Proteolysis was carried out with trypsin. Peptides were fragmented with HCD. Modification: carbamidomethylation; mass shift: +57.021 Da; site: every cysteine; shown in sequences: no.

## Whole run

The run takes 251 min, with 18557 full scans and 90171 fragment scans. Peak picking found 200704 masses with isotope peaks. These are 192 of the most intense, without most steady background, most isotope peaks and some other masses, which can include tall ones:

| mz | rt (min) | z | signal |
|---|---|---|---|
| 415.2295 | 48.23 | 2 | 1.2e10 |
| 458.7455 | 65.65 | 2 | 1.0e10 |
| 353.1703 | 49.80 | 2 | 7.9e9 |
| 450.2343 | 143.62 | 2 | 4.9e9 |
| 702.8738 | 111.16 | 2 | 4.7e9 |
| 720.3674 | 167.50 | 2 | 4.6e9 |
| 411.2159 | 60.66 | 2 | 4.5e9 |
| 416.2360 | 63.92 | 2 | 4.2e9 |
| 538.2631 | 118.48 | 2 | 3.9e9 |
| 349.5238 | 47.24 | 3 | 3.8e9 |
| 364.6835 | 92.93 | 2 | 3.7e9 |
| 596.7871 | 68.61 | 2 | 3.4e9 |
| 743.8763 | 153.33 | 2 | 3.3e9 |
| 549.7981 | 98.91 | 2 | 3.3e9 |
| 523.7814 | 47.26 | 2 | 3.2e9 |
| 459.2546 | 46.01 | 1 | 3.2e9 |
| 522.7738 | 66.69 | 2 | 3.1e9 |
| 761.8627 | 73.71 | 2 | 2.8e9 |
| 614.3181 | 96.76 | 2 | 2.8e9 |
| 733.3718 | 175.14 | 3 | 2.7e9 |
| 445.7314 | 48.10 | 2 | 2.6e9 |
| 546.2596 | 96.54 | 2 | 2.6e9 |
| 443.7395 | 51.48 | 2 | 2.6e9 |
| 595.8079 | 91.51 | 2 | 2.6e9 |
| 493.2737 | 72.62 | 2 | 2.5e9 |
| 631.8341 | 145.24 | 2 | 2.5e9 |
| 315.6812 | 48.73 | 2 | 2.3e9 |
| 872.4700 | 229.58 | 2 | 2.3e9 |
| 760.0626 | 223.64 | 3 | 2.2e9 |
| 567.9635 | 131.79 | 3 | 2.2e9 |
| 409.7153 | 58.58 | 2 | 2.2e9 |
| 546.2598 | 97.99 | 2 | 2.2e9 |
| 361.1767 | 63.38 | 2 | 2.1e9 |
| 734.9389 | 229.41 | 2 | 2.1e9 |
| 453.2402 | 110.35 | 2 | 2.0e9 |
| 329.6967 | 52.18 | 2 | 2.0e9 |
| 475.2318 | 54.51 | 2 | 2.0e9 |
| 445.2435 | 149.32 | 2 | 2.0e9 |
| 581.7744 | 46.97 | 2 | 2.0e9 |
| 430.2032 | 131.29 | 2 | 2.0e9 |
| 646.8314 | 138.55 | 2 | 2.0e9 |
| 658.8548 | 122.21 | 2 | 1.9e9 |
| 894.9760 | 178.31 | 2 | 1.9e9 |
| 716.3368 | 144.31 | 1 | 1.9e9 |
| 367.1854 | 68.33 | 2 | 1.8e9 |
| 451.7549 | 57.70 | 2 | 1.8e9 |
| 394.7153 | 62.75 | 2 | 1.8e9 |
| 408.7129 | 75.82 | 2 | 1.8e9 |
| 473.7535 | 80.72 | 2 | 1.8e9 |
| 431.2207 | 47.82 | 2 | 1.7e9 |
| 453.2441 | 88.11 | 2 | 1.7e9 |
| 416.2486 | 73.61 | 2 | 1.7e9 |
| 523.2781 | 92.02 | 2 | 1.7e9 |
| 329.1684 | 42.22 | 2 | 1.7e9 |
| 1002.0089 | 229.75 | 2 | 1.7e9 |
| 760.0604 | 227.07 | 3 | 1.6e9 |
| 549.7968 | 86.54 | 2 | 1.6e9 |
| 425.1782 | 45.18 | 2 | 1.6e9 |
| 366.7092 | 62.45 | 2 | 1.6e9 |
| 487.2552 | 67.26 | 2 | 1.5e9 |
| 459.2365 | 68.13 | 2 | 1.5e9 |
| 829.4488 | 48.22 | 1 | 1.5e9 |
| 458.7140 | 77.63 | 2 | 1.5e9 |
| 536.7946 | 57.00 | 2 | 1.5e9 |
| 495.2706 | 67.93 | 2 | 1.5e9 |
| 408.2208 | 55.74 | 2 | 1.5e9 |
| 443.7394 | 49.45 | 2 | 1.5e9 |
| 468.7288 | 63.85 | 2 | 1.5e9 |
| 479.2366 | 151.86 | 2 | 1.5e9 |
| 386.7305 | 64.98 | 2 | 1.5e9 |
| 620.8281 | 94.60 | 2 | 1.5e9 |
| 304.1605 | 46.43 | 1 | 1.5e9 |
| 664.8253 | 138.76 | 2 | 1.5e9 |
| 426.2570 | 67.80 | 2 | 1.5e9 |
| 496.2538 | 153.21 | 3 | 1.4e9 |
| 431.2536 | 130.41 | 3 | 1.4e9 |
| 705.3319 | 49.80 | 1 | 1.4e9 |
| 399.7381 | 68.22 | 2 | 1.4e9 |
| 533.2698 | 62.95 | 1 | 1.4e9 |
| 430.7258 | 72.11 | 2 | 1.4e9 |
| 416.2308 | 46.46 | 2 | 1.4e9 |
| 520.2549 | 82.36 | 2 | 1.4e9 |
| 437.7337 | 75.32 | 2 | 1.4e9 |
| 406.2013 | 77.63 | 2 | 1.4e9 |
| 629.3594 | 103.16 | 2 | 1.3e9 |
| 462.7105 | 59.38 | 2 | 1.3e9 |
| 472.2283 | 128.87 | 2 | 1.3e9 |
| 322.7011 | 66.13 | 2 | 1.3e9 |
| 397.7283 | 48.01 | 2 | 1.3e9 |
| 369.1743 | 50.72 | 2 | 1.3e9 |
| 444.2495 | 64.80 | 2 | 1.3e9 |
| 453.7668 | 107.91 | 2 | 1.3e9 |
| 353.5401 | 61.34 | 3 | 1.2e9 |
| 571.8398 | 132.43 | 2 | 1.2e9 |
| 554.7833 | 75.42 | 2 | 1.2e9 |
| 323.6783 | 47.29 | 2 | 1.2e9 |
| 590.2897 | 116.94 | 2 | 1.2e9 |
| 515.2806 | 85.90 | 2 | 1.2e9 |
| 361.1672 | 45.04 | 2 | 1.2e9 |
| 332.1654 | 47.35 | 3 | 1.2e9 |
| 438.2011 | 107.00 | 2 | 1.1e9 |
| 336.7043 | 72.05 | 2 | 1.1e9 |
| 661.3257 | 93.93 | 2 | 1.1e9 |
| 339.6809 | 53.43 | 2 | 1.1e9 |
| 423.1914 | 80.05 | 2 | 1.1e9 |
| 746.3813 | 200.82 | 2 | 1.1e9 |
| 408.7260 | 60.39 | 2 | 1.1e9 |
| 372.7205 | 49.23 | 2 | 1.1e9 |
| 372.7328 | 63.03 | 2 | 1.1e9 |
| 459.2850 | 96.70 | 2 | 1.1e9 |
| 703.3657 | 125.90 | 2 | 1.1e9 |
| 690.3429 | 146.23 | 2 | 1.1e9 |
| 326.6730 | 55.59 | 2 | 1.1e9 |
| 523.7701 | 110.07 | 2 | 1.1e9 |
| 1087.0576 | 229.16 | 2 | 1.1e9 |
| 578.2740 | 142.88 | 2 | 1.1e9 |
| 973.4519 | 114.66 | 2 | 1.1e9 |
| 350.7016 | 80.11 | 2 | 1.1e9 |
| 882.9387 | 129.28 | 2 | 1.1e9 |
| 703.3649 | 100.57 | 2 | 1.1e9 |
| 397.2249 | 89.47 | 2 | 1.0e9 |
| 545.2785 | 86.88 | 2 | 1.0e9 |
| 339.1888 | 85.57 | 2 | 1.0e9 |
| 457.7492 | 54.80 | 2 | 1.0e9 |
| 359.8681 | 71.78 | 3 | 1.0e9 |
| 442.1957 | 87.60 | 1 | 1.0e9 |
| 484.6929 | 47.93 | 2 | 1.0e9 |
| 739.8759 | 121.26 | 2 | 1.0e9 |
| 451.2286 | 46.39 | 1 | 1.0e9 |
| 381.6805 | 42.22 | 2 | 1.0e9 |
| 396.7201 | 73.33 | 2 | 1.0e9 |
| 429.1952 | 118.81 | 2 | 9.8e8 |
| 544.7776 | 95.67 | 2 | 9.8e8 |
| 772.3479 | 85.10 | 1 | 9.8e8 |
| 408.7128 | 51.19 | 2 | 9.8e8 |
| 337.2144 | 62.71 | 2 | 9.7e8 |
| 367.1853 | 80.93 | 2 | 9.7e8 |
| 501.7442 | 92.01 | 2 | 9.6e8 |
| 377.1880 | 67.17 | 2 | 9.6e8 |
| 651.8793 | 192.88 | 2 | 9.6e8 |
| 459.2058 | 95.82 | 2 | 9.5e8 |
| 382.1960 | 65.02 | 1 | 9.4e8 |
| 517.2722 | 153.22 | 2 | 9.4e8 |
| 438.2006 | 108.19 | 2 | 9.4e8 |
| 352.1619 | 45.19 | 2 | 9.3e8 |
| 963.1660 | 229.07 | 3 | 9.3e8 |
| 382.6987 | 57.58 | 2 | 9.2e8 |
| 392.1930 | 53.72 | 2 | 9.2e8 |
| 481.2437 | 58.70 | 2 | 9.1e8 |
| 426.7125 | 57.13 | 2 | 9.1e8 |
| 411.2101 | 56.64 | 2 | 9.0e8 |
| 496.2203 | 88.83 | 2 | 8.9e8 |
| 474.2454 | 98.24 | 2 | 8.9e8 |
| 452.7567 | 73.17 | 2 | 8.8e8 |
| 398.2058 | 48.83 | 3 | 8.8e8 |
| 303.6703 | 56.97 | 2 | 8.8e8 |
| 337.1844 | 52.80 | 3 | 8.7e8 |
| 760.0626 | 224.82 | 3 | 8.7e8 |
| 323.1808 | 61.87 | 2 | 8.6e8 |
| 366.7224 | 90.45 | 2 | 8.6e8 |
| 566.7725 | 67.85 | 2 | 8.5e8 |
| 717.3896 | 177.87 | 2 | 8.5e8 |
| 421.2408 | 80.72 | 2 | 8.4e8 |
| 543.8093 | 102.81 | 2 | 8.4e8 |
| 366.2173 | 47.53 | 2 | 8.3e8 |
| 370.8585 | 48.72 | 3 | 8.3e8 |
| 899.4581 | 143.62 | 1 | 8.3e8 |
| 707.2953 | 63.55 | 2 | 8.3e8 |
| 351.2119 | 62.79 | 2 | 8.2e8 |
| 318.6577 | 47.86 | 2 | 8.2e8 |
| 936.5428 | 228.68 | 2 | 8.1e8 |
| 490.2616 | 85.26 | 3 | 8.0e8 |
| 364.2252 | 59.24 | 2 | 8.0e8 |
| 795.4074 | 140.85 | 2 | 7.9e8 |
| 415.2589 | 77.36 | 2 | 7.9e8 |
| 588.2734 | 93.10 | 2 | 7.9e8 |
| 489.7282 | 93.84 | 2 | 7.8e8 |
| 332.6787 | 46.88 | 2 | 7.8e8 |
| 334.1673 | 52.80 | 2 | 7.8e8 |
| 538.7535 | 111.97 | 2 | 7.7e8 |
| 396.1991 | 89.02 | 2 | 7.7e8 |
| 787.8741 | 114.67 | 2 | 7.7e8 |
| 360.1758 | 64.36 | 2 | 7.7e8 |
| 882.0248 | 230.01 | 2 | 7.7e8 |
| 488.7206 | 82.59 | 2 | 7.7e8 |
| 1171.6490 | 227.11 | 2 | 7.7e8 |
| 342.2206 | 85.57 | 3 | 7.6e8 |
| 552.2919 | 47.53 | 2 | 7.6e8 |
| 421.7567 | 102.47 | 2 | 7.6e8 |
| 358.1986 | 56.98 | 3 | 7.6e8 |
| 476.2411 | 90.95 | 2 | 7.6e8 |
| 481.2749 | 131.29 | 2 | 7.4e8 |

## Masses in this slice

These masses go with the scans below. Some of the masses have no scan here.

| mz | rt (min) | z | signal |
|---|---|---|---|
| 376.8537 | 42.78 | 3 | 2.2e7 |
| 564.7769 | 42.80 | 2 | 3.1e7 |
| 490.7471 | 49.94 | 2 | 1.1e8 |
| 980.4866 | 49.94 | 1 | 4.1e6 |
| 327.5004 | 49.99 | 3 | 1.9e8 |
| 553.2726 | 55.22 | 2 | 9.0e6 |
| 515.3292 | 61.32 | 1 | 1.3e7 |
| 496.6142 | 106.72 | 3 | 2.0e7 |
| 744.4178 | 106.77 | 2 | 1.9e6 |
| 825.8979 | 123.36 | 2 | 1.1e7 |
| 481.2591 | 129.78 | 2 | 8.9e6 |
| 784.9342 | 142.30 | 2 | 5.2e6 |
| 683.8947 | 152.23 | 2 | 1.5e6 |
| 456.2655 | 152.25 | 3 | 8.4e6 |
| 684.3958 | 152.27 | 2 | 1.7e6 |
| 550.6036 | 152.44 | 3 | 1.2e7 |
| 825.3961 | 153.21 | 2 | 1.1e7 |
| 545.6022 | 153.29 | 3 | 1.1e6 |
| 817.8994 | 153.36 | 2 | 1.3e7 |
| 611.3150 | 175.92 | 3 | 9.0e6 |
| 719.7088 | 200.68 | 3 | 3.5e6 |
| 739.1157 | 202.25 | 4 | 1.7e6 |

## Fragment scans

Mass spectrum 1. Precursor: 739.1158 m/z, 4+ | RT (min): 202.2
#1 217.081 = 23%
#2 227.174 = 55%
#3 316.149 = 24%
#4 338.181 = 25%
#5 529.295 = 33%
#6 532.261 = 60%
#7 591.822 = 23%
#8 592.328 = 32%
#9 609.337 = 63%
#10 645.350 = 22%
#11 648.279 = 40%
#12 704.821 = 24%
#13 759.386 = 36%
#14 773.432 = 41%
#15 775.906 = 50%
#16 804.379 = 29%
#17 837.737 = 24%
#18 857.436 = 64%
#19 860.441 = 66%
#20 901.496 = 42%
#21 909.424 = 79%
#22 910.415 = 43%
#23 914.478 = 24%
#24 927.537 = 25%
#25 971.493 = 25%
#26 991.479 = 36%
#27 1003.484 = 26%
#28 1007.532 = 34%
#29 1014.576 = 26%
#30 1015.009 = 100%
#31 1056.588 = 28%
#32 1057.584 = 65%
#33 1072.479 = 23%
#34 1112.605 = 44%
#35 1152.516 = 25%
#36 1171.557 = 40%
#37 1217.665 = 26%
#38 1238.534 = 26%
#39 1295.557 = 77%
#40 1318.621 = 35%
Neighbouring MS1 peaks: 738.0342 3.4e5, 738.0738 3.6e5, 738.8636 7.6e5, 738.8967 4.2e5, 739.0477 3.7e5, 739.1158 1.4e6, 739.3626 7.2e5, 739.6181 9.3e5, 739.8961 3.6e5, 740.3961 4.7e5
Best candidate: LLSEVAGDRIDEVFIGSCMTNIGHYR with an M+1 precursor - 90%
Peaks accounted for:
m/z 227.174: b2
m/z 316.149: int(SEV)
m/z 338.181: y2
m/z 532.261: y4
m/z 645.350: y5
m/z 648.279: y11 2+
m/z 704.821: y12 2+
m/z 759.386: y6
m/z 804.379: y21 3+
m/z 860.441: y7
m/z 909.424: y24 3+
m/z 991.479: y8
m/z 1238.534: y10
m/z 1295.557: y11

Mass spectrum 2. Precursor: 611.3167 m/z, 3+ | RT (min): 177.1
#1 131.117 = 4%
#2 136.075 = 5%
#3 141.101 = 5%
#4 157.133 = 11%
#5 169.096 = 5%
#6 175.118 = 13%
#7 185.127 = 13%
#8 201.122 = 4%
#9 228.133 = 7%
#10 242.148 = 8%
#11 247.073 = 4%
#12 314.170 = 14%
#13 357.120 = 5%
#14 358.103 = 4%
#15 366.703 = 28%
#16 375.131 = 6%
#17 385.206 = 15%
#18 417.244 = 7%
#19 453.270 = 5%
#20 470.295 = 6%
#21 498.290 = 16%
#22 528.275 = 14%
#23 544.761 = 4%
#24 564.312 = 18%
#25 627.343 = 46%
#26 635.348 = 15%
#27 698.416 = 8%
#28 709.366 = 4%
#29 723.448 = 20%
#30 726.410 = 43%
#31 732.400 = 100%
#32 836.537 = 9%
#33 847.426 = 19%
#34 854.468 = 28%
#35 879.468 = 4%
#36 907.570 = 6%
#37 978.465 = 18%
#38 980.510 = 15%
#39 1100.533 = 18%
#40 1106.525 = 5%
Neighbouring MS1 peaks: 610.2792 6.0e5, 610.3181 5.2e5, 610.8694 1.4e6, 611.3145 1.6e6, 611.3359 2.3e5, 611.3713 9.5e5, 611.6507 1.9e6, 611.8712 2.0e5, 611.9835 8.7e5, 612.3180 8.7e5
Best candidate: ERLQ[+0.9840]VVQMDPAFLER - 95%
Peaks accounted for:
m/z 141.101: int(PA-CO)
m/z 169.096: int(PA)
m/z 175.118: y1
m/z 228.133: int(VQ)
m/z 247.073: int(MD)
m/z 366.703: y6 2+
m/z 375.131: int(QMD)
m/z 417.244: y3
m/z 528.275: b4
m/z 544.761: y9-H2O 2+
m/z 564.312: y4
m/z 627.343: b5
m/z 635.348: y5
m/z 698.416: a6
m/z 726.410: b6
m/z 732.400: y6
m/z 847.426: y7
m/z 854.468: b7
m/z 978.465: y8
m/z 1100.533: b9
m/z 1106.525: y9

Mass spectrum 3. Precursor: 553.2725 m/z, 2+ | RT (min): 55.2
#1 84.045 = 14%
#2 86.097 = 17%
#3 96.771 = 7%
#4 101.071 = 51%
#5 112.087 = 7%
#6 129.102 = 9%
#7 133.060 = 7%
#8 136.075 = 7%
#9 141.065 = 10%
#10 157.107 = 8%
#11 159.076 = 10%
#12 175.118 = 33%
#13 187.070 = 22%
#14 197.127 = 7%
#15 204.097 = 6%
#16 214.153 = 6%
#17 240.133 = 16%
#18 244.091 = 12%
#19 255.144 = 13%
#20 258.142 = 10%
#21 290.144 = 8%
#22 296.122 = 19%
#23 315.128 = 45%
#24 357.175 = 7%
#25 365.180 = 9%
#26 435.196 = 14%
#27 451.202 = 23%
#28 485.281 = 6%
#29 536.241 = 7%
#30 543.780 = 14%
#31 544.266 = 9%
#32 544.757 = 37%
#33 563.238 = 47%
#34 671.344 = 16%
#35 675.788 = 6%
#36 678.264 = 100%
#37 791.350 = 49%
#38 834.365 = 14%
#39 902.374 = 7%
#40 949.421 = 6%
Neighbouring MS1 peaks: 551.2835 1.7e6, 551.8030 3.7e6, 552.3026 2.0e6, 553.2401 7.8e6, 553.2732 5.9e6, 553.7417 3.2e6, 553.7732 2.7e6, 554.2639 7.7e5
Best candidate: no reliable match

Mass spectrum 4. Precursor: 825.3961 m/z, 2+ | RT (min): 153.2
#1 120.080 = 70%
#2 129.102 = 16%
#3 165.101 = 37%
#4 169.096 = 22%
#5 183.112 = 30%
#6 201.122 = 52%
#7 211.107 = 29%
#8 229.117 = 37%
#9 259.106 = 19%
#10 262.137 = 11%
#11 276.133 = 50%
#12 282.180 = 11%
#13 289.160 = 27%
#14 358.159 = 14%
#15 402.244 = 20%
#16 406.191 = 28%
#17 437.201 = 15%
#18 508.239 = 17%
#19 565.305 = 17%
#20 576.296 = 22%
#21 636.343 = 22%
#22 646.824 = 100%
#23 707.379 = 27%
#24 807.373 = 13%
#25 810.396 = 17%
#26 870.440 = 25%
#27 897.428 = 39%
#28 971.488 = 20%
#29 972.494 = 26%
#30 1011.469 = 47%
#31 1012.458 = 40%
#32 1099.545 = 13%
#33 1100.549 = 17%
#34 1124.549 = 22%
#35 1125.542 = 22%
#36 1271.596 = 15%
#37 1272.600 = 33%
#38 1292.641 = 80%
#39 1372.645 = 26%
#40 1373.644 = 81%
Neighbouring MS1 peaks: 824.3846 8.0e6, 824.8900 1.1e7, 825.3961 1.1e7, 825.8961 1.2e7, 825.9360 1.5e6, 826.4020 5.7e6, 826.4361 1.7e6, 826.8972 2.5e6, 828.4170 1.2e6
Best candidate: EVEPALNSSFGLGSKD - 90%
Peaks accounted for:
m/z 120.080: immonium F
m/z 169.096: int(PA)
m/z 201.122: a2
m/z 211.107: b2-H2O
m/z 229.117: b2
m/z 262.137: y2
m/z 282.180: int(PAL)
m/z 358.159: b3
m/z 406.191: y4
m/z 437.201: b4-H2O
m/z 508.239: b5-H2O
m/z 576.296: y6
m/z 646.824: y13 2+
m/z 810.396: y8
m/z 897.428: y9
m/z 1011.469: y10
m/z 1124.549: y11
m/z 1292.641: y13

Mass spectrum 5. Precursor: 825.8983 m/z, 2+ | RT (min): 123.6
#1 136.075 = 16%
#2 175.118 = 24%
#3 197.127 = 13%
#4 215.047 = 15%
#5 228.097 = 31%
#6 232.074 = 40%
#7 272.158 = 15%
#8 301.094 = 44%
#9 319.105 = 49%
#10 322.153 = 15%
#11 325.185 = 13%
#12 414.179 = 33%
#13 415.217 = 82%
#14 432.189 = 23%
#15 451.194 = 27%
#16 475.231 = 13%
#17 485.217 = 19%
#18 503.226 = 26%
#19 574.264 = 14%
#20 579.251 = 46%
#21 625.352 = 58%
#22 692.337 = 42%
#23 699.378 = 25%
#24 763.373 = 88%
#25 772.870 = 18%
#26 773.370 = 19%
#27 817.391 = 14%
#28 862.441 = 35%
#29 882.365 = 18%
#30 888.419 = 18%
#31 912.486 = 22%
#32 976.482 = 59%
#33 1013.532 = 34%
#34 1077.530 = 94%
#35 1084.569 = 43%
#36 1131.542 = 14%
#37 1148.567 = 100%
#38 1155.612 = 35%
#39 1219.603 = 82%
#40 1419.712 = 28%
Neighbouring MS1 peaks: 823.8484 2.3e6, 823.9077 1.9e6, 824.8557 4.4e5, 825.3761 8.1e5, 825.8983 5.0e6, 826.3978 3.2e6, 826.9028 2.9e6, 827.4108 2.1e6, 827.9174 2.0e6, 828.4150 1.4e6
Best candidate: ACSLAATNVALQEM[+15.9949]R - 99%
Peaks accounted for:
m/z 175.118: y1
m/z 232.074: b2
m/z 272.158: int(SLA)
m/z 301.094: b3-H2O
m/z 319.105: b3
m/z 322.153: y2
m/z 414.179: b4-H2O
m/z 432.189: b4
m/z 451.194: y3
m/z 475.231: a5
m/z 485.217: b5-H2O
m/z 503.226: b5
m/z 574.264: b6
m/z 579.251: y4
m/z 692.337: y5
m/z 699.378: y6-CH4SO
m/z 763.373: y6
m/z 817.391: p-NH3 2+
m/z 862.441: y7
m/z 888.419: b9
m/z 912.486: y8-CH4SO
m/z 976.482: y8
m/z 1013.532: y9-CH4SO
m/z 1077.530: y9
m/z 1084.569: y10-CH4SO
m/z 1131.542: y10-NH3
m/z 1148.567: y10
m/z 1155.612: y11-CH4SO
m/z 1219.603: y11
m/z 1419.712: y13

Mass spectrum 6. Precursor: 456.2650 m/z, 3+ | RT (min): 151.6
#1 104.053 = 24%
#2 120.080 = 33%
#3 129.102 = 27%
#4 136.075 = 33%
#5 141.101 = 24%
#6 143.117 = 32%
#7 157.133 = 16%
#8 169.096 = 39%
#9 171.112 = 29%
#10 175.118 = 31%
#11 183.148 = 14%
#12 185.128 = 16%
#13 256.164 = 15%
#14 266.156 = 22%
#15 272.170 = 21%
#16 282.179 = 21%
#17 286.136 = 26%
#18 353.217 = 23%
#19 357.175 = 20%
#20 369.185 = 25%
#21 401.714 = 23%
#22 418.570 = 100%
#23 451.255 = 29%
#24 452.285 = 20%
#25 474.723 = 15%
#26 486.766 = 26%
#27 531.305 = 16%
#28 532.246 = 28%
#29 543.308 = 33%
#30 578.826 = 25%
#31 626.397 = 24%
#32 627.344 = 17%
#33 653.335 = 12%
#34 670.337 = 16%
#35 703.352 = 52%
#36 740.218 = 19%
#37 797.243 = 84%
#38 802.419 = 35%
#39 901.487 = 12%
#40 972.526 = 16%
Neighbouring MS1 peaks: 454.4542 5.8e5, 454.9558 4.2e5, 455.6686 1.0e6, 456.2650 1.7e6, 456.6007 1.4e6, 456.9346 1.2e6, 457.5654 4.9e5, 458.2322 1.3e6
Best candidate: IPALAVVGDMKPR - 99%
Peaks accounted for:
m/z 104.053: immonium M
m/z 175.118: y1
m/z 183.148: a2
m/z 256.164: int(ALA)
m/z 266.156: y4 2+
m/z 272.170: y2
m/z 282.179: b3
m/z 353.217: int(PALA)
m/z 401.714: y7 2+
m/z 418.570: y12 3+
m/z 452.285: int(PALAV)
m/z 486.766: y9 2+
m/z 531.305: y4
m/z 543.308: y10 2+
m/z 578.826: y11 2+
m/z 703.352: y6
m/z 802.419: y7
m/z 901.487: y8
m/z 972.526: y9

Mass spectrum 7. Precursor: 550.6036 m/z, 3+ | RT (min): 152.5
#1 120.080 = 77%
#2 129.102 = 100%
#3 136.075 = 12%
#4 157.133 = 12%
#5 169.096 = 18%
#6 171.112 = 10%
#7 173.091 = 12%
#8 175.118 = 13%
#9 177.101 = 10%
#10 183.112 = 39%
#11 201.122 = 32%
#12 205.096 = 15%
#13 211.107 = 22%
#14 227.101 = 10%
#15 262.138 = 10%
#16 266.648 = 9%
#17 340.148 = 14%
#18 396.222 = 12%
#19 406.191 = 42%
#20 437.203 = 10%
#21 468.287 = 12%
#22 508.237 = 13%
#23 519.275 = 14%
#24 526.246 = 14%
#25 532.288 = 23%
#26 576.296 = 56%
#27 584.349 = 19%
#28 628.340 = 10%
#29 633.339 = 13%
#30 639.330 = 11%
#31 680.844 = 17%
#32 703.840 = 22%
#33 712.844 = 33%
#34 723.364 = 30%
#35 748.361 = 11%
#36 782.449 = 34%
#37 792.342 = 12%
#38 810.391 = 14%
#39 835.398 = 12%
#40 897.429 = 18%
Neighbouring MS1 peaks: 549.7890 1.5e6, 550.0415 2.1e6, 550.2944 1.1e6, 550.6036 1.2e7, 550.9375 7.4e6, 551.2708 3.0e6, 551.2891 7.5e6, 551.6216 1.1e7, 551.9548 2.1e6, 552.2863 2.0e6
Same neutral mass as scan 4, in a different charge state. The peaks in common include scan 4's y2, y4, y6, y8 and y9.
Best candidate: EVEPALNSSFGLGSKD - 99%
Peaks accounted for:
m/z 120.080: immonium F
m/z 169.096: int(PA)
m/z 171.112: int(GL)
m/z 177.101: int(FG-CO)
m/z 201.122: a2
m/z 205.096: int(FG)
m/z 211.107: b2-H2O
m/z 227.101: int(EP)
m/z 262.138: y2
m/z 340.148: b3-H2O
m/z 396.222: int(PALN)
m/z 406.191: y4
m/z 437.203: b4-H2O
m/z 508.237: b5-H2O
m/z 519.275: y5
m/z 526.246: b5
m/z 576.296: y6
m/z 639.330: b6
m/z 723.364: y7
m/z 810.391: y8
m/z 897.429: y9

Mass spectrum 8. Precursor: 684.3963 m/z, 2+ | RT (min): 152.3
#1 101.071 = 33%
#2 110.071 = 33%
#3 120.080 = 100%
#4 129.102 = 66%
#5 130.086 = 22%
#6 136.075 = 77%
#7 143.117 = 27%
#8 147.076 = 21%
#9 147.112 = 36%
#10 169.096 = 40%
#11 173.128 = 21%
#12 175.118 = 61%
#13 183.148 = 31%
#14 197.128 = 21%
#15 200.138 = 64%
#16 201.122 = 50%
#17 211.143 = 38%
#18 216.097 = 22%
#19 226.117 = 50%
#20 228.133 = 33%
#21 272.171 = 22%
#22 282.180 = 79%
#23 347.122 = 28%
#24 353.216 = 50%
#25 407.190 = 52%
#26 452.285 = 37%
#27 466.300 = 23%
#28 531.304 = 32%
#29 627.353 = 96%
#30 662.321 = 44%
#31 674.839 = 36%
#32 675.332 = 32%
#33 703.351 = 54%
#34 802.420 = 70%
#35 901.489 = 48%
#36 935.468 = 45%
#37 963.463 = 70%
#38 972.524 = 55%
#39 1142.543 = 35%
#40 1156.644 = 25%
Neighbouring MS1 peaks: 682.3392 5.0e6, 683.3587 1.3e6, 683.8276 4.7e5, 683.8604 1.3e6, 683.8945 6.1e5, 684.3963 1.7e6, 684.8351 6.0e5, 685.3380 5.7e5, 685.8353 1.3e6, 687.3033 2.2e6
Best candidate: IPALAVVGDMKPR with an M+1 precursor - 99%
Peaks accounted for:
m/z 175.118: y1
m/z 183.148: a2
m/z 211.143: b2
m/z 272.171: y2
m/z 282.180: b3
m/z 353.216: int(PALA)
m/z 452.285: int(PALAV)
m/z 466.300: b5
m/z 531.304: y4
m/z 627.353: y12 2+
m/z 703.351: y6
m/z 802.420: y7
m/z 901.489: y8
m/z 972.524: y9
m/z 1156.644: y11

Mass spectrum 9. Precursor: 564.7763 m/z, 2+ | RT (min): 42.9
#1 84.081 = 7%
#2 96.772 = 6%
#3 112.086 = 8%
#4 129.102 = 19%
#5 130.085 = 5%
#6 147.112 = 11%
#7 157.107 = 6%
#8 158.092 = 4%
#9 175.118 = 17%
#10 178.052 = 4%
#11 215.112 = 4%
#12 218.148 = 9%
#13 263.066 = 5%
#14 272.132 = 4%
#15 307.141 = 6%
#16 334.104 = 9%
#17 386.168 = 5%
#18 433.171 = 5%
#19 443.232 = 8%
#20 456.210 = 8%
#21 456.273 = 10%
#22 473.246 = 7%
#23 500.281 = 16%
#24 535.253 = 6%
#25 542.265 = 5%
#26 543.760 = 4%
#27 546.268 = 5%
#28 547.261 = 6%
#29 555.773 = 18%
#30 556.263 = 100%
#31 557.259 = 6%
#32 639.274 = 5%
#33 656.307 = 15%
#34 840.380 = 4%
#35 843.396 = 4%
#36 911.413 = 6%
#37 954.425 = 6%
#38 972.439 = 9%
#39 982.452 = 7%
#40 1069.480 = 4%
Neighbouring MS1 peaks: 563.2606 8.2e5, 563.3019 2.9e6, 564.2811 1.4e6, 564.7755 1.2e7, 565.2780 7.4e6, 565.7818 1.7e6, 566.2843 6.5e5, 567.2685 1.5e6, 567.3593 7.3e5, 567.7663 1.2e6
Best candidate: REQQNPSGGR - 99%
Peaks accounted for:
m/z 112.086: immonium R-NH3
m/z 157.107: y1-H2O
m/z 158.092: y1-NH3
m/z 175.118: y1
m/z 215.112: y2-NH3
m/z 272.132: y3-NH3
m/z 456.210: y5-NH3
m/z 473.246: y5
m/z 542.265: b4
m/z 555.773: p-H2O 2+
m/z 556.263: p-NH3 2+
m/z 639.274: b5-NH3
m/z 656.307: b5
m/z 840.380: b7
m/z 843.396: y8
m/z 954.425: b9
m/z 972.439: y9

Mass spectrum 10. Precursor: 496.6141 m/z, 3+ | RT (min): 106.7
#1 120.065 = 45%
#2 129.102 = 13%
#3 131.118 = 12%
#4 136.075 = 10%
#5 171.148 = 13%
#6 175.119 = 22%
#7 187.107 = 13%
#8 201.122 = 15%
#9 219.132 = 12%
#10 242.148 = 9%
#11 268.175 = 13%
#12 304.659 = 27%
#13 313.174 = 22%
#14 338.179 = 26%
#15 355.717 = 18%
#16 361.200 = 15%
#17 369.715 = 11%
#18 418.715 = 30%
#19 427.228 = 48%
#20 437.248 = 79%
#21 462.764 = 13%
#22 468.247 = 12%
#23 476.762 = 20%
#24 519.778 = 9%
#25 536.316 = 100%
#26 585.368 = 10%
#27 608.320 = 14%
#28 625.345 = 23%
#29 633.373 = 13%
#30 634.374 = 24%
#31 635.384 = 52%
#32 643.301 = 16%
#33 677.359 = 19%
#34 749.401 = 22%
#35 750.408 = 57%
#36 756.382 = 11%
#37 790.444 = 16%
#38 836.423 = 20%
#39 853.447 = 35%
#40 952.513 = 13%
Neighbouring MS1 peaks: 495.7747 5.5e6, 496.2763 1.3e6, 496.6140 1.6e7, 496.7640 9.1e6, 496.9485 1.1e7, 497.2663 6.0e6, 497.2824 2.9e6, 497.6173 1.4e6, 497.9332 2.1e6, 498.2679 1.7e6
Best candidate: KRPQDLDVVVYR - 99%
Peaks accounted for:
m/z 136.075: immonium Y
m/z 175.119: y1
m/z 219.132: y3 2+
m/z 268.175: b2-NH3
m/z 304.659: b5-NH3 2+
m/z 313.174: b5 2+
m/z 338.179: y2
m/z 361.200: b6-NH3 2+
m/z 369.715: b6 2+
m/z 418.715: b7-NH3 2+
m/z 427.228: b7 2+
m/z 437.248: y3
m/z 468.247: b8-NH3 2+
m/z 476.762: b8 2+
m/z 536.316: y4
m/z 608.320: b5-NH3
m/z 625.345: b5
m/z 635.384: y5
m/z 750.408: y6
m/z 836.423: b7-NH3
m/z 853.447: b7
m/z 952.513: b8

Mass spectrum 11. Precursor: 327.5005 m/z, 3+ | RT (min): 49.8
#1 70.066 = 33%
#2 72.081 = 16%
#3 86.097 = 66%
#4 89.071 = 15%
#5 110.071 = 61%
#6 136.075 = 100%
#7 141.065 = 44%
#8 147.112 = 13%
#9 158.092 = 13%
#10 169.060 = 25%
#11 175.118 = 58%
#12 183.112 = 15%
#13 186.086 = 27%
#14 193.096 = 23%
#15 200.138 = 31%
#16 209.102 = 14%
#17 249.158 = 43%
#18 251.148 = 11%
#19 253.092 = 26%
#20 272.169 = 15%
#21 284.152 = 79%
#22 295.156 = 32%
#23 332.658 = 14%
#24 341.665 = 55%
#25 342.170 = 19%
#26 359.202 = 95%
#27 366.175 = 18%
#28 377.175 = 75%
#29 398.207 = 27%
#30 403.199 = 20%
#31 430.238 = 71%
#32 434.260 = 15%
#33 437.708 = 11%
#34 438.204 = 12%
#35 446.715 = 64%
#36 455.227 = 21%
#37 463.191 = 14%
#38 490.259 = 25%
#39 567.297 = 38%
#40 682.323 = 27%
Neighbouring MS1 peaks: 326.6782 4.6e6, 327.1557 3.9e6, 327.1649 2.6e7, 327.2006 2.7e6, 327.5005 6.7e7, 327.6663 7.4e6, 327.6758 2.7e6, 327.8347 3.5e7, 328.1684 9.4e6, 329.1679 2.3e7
Best candidate: ANIDHAPSR - 99%
Peaks accounted for:
m/z 70.066: immonium P
m/z 86.097: immonium L/I
m/z 110.071: immonium H
m/z 158.092: a2
m/z 169.060: b2-NH3
m/z 175.118: y1
m/z 186.086: b2
m/z 209.102: int(HA)
m/z 253.092: int(DH)
m/z 284.152: y5 2+
m/z 332.658: y6-H2O 2+
m/z 341.665: y6 2+
m/z 359.202: y3
m/z 366.175: int(IDH)
m/z 398.207: y7 2+
m/z 430.238: y4
m/z 446.715: y8-NH3 2+
m/z 455.227: y8 2+
m/z 567.297: y5
m/z 682.323: y6

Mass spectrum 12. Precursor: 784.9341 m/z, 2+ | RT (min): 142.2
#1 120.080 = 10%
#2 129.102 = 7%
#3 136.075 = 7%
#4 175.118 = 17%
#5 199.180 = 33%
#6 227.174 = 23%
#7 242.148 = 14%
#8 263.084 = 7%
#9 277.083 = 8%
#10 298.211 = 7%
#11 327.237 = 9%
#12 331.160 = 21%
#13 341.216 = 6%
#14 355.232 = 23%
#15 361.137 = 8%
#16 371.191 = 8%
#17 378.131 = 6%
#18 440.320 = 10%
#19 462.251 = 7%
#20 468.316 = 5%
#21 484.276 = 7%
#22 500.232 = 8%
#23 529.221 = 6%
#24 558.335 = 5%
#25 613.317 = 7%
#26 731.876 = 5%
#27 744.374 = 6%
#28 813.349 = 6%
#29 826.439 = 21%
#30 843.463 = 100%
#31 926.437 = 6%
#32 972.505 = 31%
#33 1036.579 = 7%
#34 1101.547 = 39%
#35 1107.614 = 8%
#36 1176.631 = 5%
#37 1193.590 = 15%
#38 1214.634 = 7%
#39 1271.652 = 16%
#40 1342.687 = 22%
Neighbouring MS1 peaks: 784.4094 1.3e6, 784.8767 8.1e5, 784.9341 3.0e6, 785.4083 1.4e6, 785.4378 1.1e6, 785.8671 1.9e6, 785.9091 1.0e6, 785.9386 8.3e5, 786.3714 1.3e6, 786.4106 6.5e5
Best candidate: IIAGLEEPTSGQVVR - 99%
Peaks accounted for:
m/z 175.118: y1
m/z 199.180: a2
m/z 227.174: b2
m/z 242.148: int(IAG)
m/z 298.211: b3
m/z 327.237: a4
m/z 355.232: b4
m/z 371.191: int(AGLE)
m/z 440.320: a5
m/z 468.316: b5
m/z 558.335: y5
m/z 826.439: y8-NH3
m/z 843.463: y8
m/z 972.505: y9
m/z 1101.547: y10
m/z 1214.634: y11
m/z 1271.652: y12
m/z 1342.687: y13

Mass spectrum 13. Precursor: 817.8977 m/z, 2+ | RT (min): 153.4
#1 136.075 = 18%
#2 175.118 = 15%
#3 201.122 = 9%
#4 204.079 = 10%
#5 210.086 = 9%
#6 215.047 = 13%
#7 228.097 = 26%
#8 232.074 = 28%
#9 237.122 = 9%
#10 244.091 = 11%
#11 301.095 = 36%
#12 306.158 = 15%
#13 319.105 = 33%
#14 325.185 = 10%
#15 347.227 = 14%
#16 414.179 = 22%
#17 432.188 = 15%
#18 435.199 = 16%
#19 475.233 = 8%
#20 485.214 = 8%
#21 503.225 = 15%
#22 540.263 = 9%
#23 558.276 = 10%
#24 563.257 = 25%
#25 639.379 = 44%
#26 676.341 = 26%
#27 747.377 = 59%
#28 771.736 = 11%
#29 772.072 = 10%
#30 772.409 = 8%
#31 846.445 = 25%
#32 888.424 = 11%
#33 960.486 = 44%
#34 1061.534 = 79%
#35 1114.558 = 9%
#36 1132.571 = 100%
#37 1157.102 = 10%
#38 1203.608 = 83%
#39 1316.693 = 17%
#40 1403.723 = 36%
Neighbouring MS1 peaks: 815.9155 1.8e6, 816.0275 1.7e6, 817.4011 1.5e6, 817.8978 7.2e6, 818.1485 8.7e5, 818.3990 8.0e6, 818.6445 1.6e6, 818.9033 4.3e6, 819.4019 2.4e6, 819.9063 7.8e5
Against scan 5, this peptide measures about 16.00 Da lighter. The peaks in common include scan 5's b2, b3, b4, b5, b9 and y1. Shifted by that mass: scan 5's y2 to 306.158, y3 to 435.199, y4 to 563.257, y5 to 676.341, y6 to 747.377.
Best candidate: ACSLAATNVALQEMR - 99%
Peaks accounted for:
m/z 175.118: y1
m/z 201.122: int(SL)
m/z 204.079: a2
m/z 232.074: b2
m/z 301.095: b3-H2O
m/z 306.158: y2
m/z 319.105: b3
m/z 414.179: b4-H2O
m/z 432.188: b4
m/z 435.199: y3
m/z 475.233: a5
m/z 485.214: b5-H2O
m/z 503.225: b5
m/z 558.276: y10-NH3 2+
m/z 563.257: y4
m/z 676.341: y5
m/z 747.377: y6
m/z 846.445: y7
m/z 888.424: b9
m/z 960.486: y8
m/z 1061.534: y9
m/z 1114.558: y10-H2O
m/z 1132.571: y10
m/z 1203.608: y11
m/z 1316.693: y12
m/z 1403.723: y13

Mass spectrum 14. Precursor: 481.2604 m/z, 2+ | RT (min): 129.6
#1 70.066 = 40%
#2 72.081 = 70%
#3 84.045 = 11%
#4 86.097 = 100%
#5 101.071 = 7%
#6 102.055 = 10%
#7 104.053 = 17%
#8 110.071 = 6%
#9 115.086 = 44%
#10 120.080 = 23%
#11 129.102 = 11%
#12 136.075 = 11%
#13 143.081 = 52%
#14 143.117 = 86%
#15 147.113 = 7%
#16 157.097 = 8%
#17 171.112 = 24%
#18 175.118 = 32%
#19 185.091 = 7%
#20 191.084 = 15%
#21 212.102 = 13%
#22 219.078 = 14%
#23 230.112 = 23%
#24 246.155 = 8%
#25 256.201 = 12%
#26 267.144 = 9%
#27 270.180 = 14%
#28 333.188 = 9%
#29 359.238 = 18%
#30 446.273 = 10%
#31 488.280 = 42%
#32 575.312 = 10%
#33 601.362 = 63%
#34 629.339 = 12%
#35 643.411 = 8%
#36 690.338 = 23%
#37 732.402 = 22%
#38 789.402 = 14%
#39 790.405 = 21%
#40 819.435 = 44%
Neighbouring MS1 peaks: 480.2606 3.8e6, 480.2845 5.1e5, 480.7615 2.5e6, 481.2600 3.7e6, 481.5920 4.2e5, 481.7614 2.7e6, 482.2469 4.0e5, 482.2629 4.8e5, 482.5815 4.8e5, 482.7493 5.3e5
Best candidate: AASMLELAR - 99%
Peaks accounted for:
m/z 84.045: immonium E-H2O
m/z 86.097: immonium L/I
m/z 102.055: immonium E
m/z 104.053: immonium M
m/z 115.086: a2
m/z 143.081: b2
m/z 175.118: y1
m/z 191.084: int(SM-CO)
m/z 212.102: b3-H2O
m/z 219.078: int(SM)
m/z 230.112: b3
m/z 246.155: y2
m/z 359.238: y3
m/z 488.280: y4
m/z 601.362: y5
m/z 732.402: y6
m/z 819.435: y7

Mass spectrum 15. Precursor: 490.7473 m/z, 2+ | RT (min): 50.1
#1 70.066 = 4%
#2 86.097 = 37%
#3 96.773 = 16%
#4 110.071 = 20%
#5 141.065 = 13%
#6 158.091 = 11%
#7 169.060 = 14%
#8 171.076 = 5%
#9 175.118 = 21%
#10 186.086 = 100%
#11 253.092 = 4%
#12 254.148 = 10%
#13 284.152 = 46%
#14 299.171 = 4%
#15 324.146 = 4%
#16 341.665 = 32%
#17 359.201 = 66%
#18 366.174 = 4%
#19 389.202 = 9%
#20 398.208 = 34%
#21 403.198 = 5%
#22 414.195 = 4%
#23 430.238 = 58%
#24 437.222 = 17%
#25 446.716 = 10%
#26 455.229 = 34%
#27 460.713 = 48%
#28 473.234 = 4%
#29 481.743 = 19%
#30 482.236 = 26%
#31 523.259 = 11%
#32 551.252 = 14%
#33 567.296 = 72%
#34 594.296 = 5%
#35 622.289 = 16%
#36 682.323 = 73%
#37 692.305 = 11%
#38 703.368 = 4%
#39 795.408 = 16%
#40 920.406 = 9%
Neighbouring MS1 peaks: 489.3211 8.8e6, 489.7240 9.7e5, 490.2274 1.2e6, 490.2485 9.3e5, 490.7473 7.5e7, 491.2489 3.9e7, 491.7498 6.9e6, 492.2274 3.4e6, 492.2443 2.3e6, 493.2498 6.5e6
The same neutral mass as scan 11, at another charge and at about the same time. The peaks in common include scan 11's y3, y4, y5, y5 2+, y6, y6 2+, y7 2+ and y8 2+.
Best candidate: ANIDHAPSR - 99%
Peaks accounted for:
m/z 70.066: immonium P
m/z 86.097: immonium L/I
m/z 110.071: immonium H
m/z 158.091: a2
m/z 169.060: b2-NH3
m/z 175.118: y1
m/z 186.086: b2
m/z 253.092: int(DH)
m/z 284.152: y5 2+
m/z 299.171: b3
m/z 341.665: y6 2+
m/z 359.201: y3
m/z 366.174: int(IDH)
m/z 389.202: y7-H2O 2+
m/z 398.208: y7 2+
m/z 414.195: b4
m/z 430.238: y4
m/z 446.716: y8-NH3 2+
m/z 455.229: y8 2+
m/z 481.743: p-H2O 2+
m/z 482.236: p-NH3 2+
m/z 523.259: a5
m/z 551.252: b5
m/z 567.296: y5
m/z 594.296: a6
m/z 622.289: b6
m/z 682.323: y6
m/z 795.408: y7

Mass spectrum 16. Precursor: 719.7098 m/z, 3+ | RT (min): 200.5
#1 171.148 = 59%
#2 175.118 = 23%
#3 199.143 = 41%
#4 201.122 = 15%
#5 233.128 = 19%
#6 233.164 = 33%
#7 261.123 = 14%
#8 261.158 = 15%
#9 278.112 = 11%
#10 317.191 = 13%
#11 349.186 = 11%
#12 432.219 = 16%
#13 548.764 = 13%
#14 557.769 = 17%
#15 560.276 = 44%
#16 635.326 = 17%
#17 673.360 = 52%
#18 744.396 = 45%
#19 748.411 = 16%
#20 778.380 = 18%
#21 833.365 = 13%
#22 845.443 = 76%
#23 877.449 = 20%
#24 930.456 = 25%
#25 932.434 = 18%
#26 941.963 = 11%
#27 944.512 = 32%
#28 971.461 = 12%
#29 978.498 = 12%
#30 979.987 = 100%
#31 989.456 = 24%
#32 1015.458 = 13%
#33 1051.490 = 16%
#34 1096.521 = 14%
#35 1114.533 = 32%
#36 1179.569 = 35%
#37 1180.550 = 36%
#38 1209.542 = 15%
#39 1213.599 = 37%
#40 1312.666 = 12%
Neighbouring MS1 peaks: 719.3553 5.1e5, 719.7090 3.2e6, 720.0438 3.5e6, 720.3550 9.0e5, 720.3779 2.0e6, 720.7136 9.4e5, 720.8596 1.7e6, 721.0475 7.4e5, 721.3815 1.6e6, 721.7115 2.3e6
Best candidate: LDLTTLPSAEDLAAAGADLAAR with an M+2 precursor - 60%
Peaks accounted for:
m/z 175.118: y1
m/z 201.122: a2
m/z 317.191: y3
m/z 673.360: y7
m/z 744.396: y8

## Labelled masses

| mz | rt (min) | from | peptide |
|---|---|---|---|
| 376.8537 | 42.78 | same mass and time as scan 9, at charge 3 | REQQNPSGGR |
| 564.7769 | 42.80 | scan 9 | REQQNPSGGR |
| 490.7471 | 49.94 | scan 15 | ANIDHAPSR |
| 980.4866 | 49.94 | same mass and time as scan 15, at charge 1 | ANIDHAPSR |
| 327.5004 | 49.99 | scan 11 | ANIDHAPSR |
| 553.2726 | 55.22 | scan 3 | unknown |
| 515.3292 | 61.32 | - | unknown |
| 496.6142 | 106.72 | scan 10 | KRPQDLDVVVYR |
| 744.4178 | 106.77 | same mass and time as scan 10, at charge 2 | KRPQDLDVVVYR |
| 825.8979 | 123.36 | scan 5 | ACSLAATNVALQEM[+15.9949]R |
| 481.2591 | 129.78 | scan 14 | AASMLELAR |
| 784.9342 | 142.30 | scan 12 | IIAGLEEPTSGQVVR |
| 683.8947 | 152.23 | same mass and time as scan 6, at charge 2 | IPALAVVGDMKPR |
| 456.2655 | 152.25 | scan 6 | IPALAVVGDMKPR |
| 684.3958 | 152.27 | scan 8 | IPALAVVGDMKPR with an M+1 precursor |
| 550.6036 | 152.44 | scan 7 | EVEPALNSSFGLGSKD |
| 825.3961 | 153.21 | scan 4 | EVEPALNSSFGLGSKD |
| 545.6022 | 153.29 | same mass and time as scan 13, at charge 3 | ACSLAATNVALQEMR |
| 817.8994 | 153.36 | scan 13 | ACSLAATNVALQEMR |
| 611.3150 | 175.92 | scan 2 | ERLQ[+0.9840]VVQMDPAFLER |
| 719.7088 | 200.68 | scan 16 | LDLTTLPSAEDLAAAGADLAAR with an M+2 precursor (uncertain) |
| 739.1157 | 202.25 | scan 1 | LLSEVAGDRIDEVFIGSCMTNIGHYR with an M+1 precursor |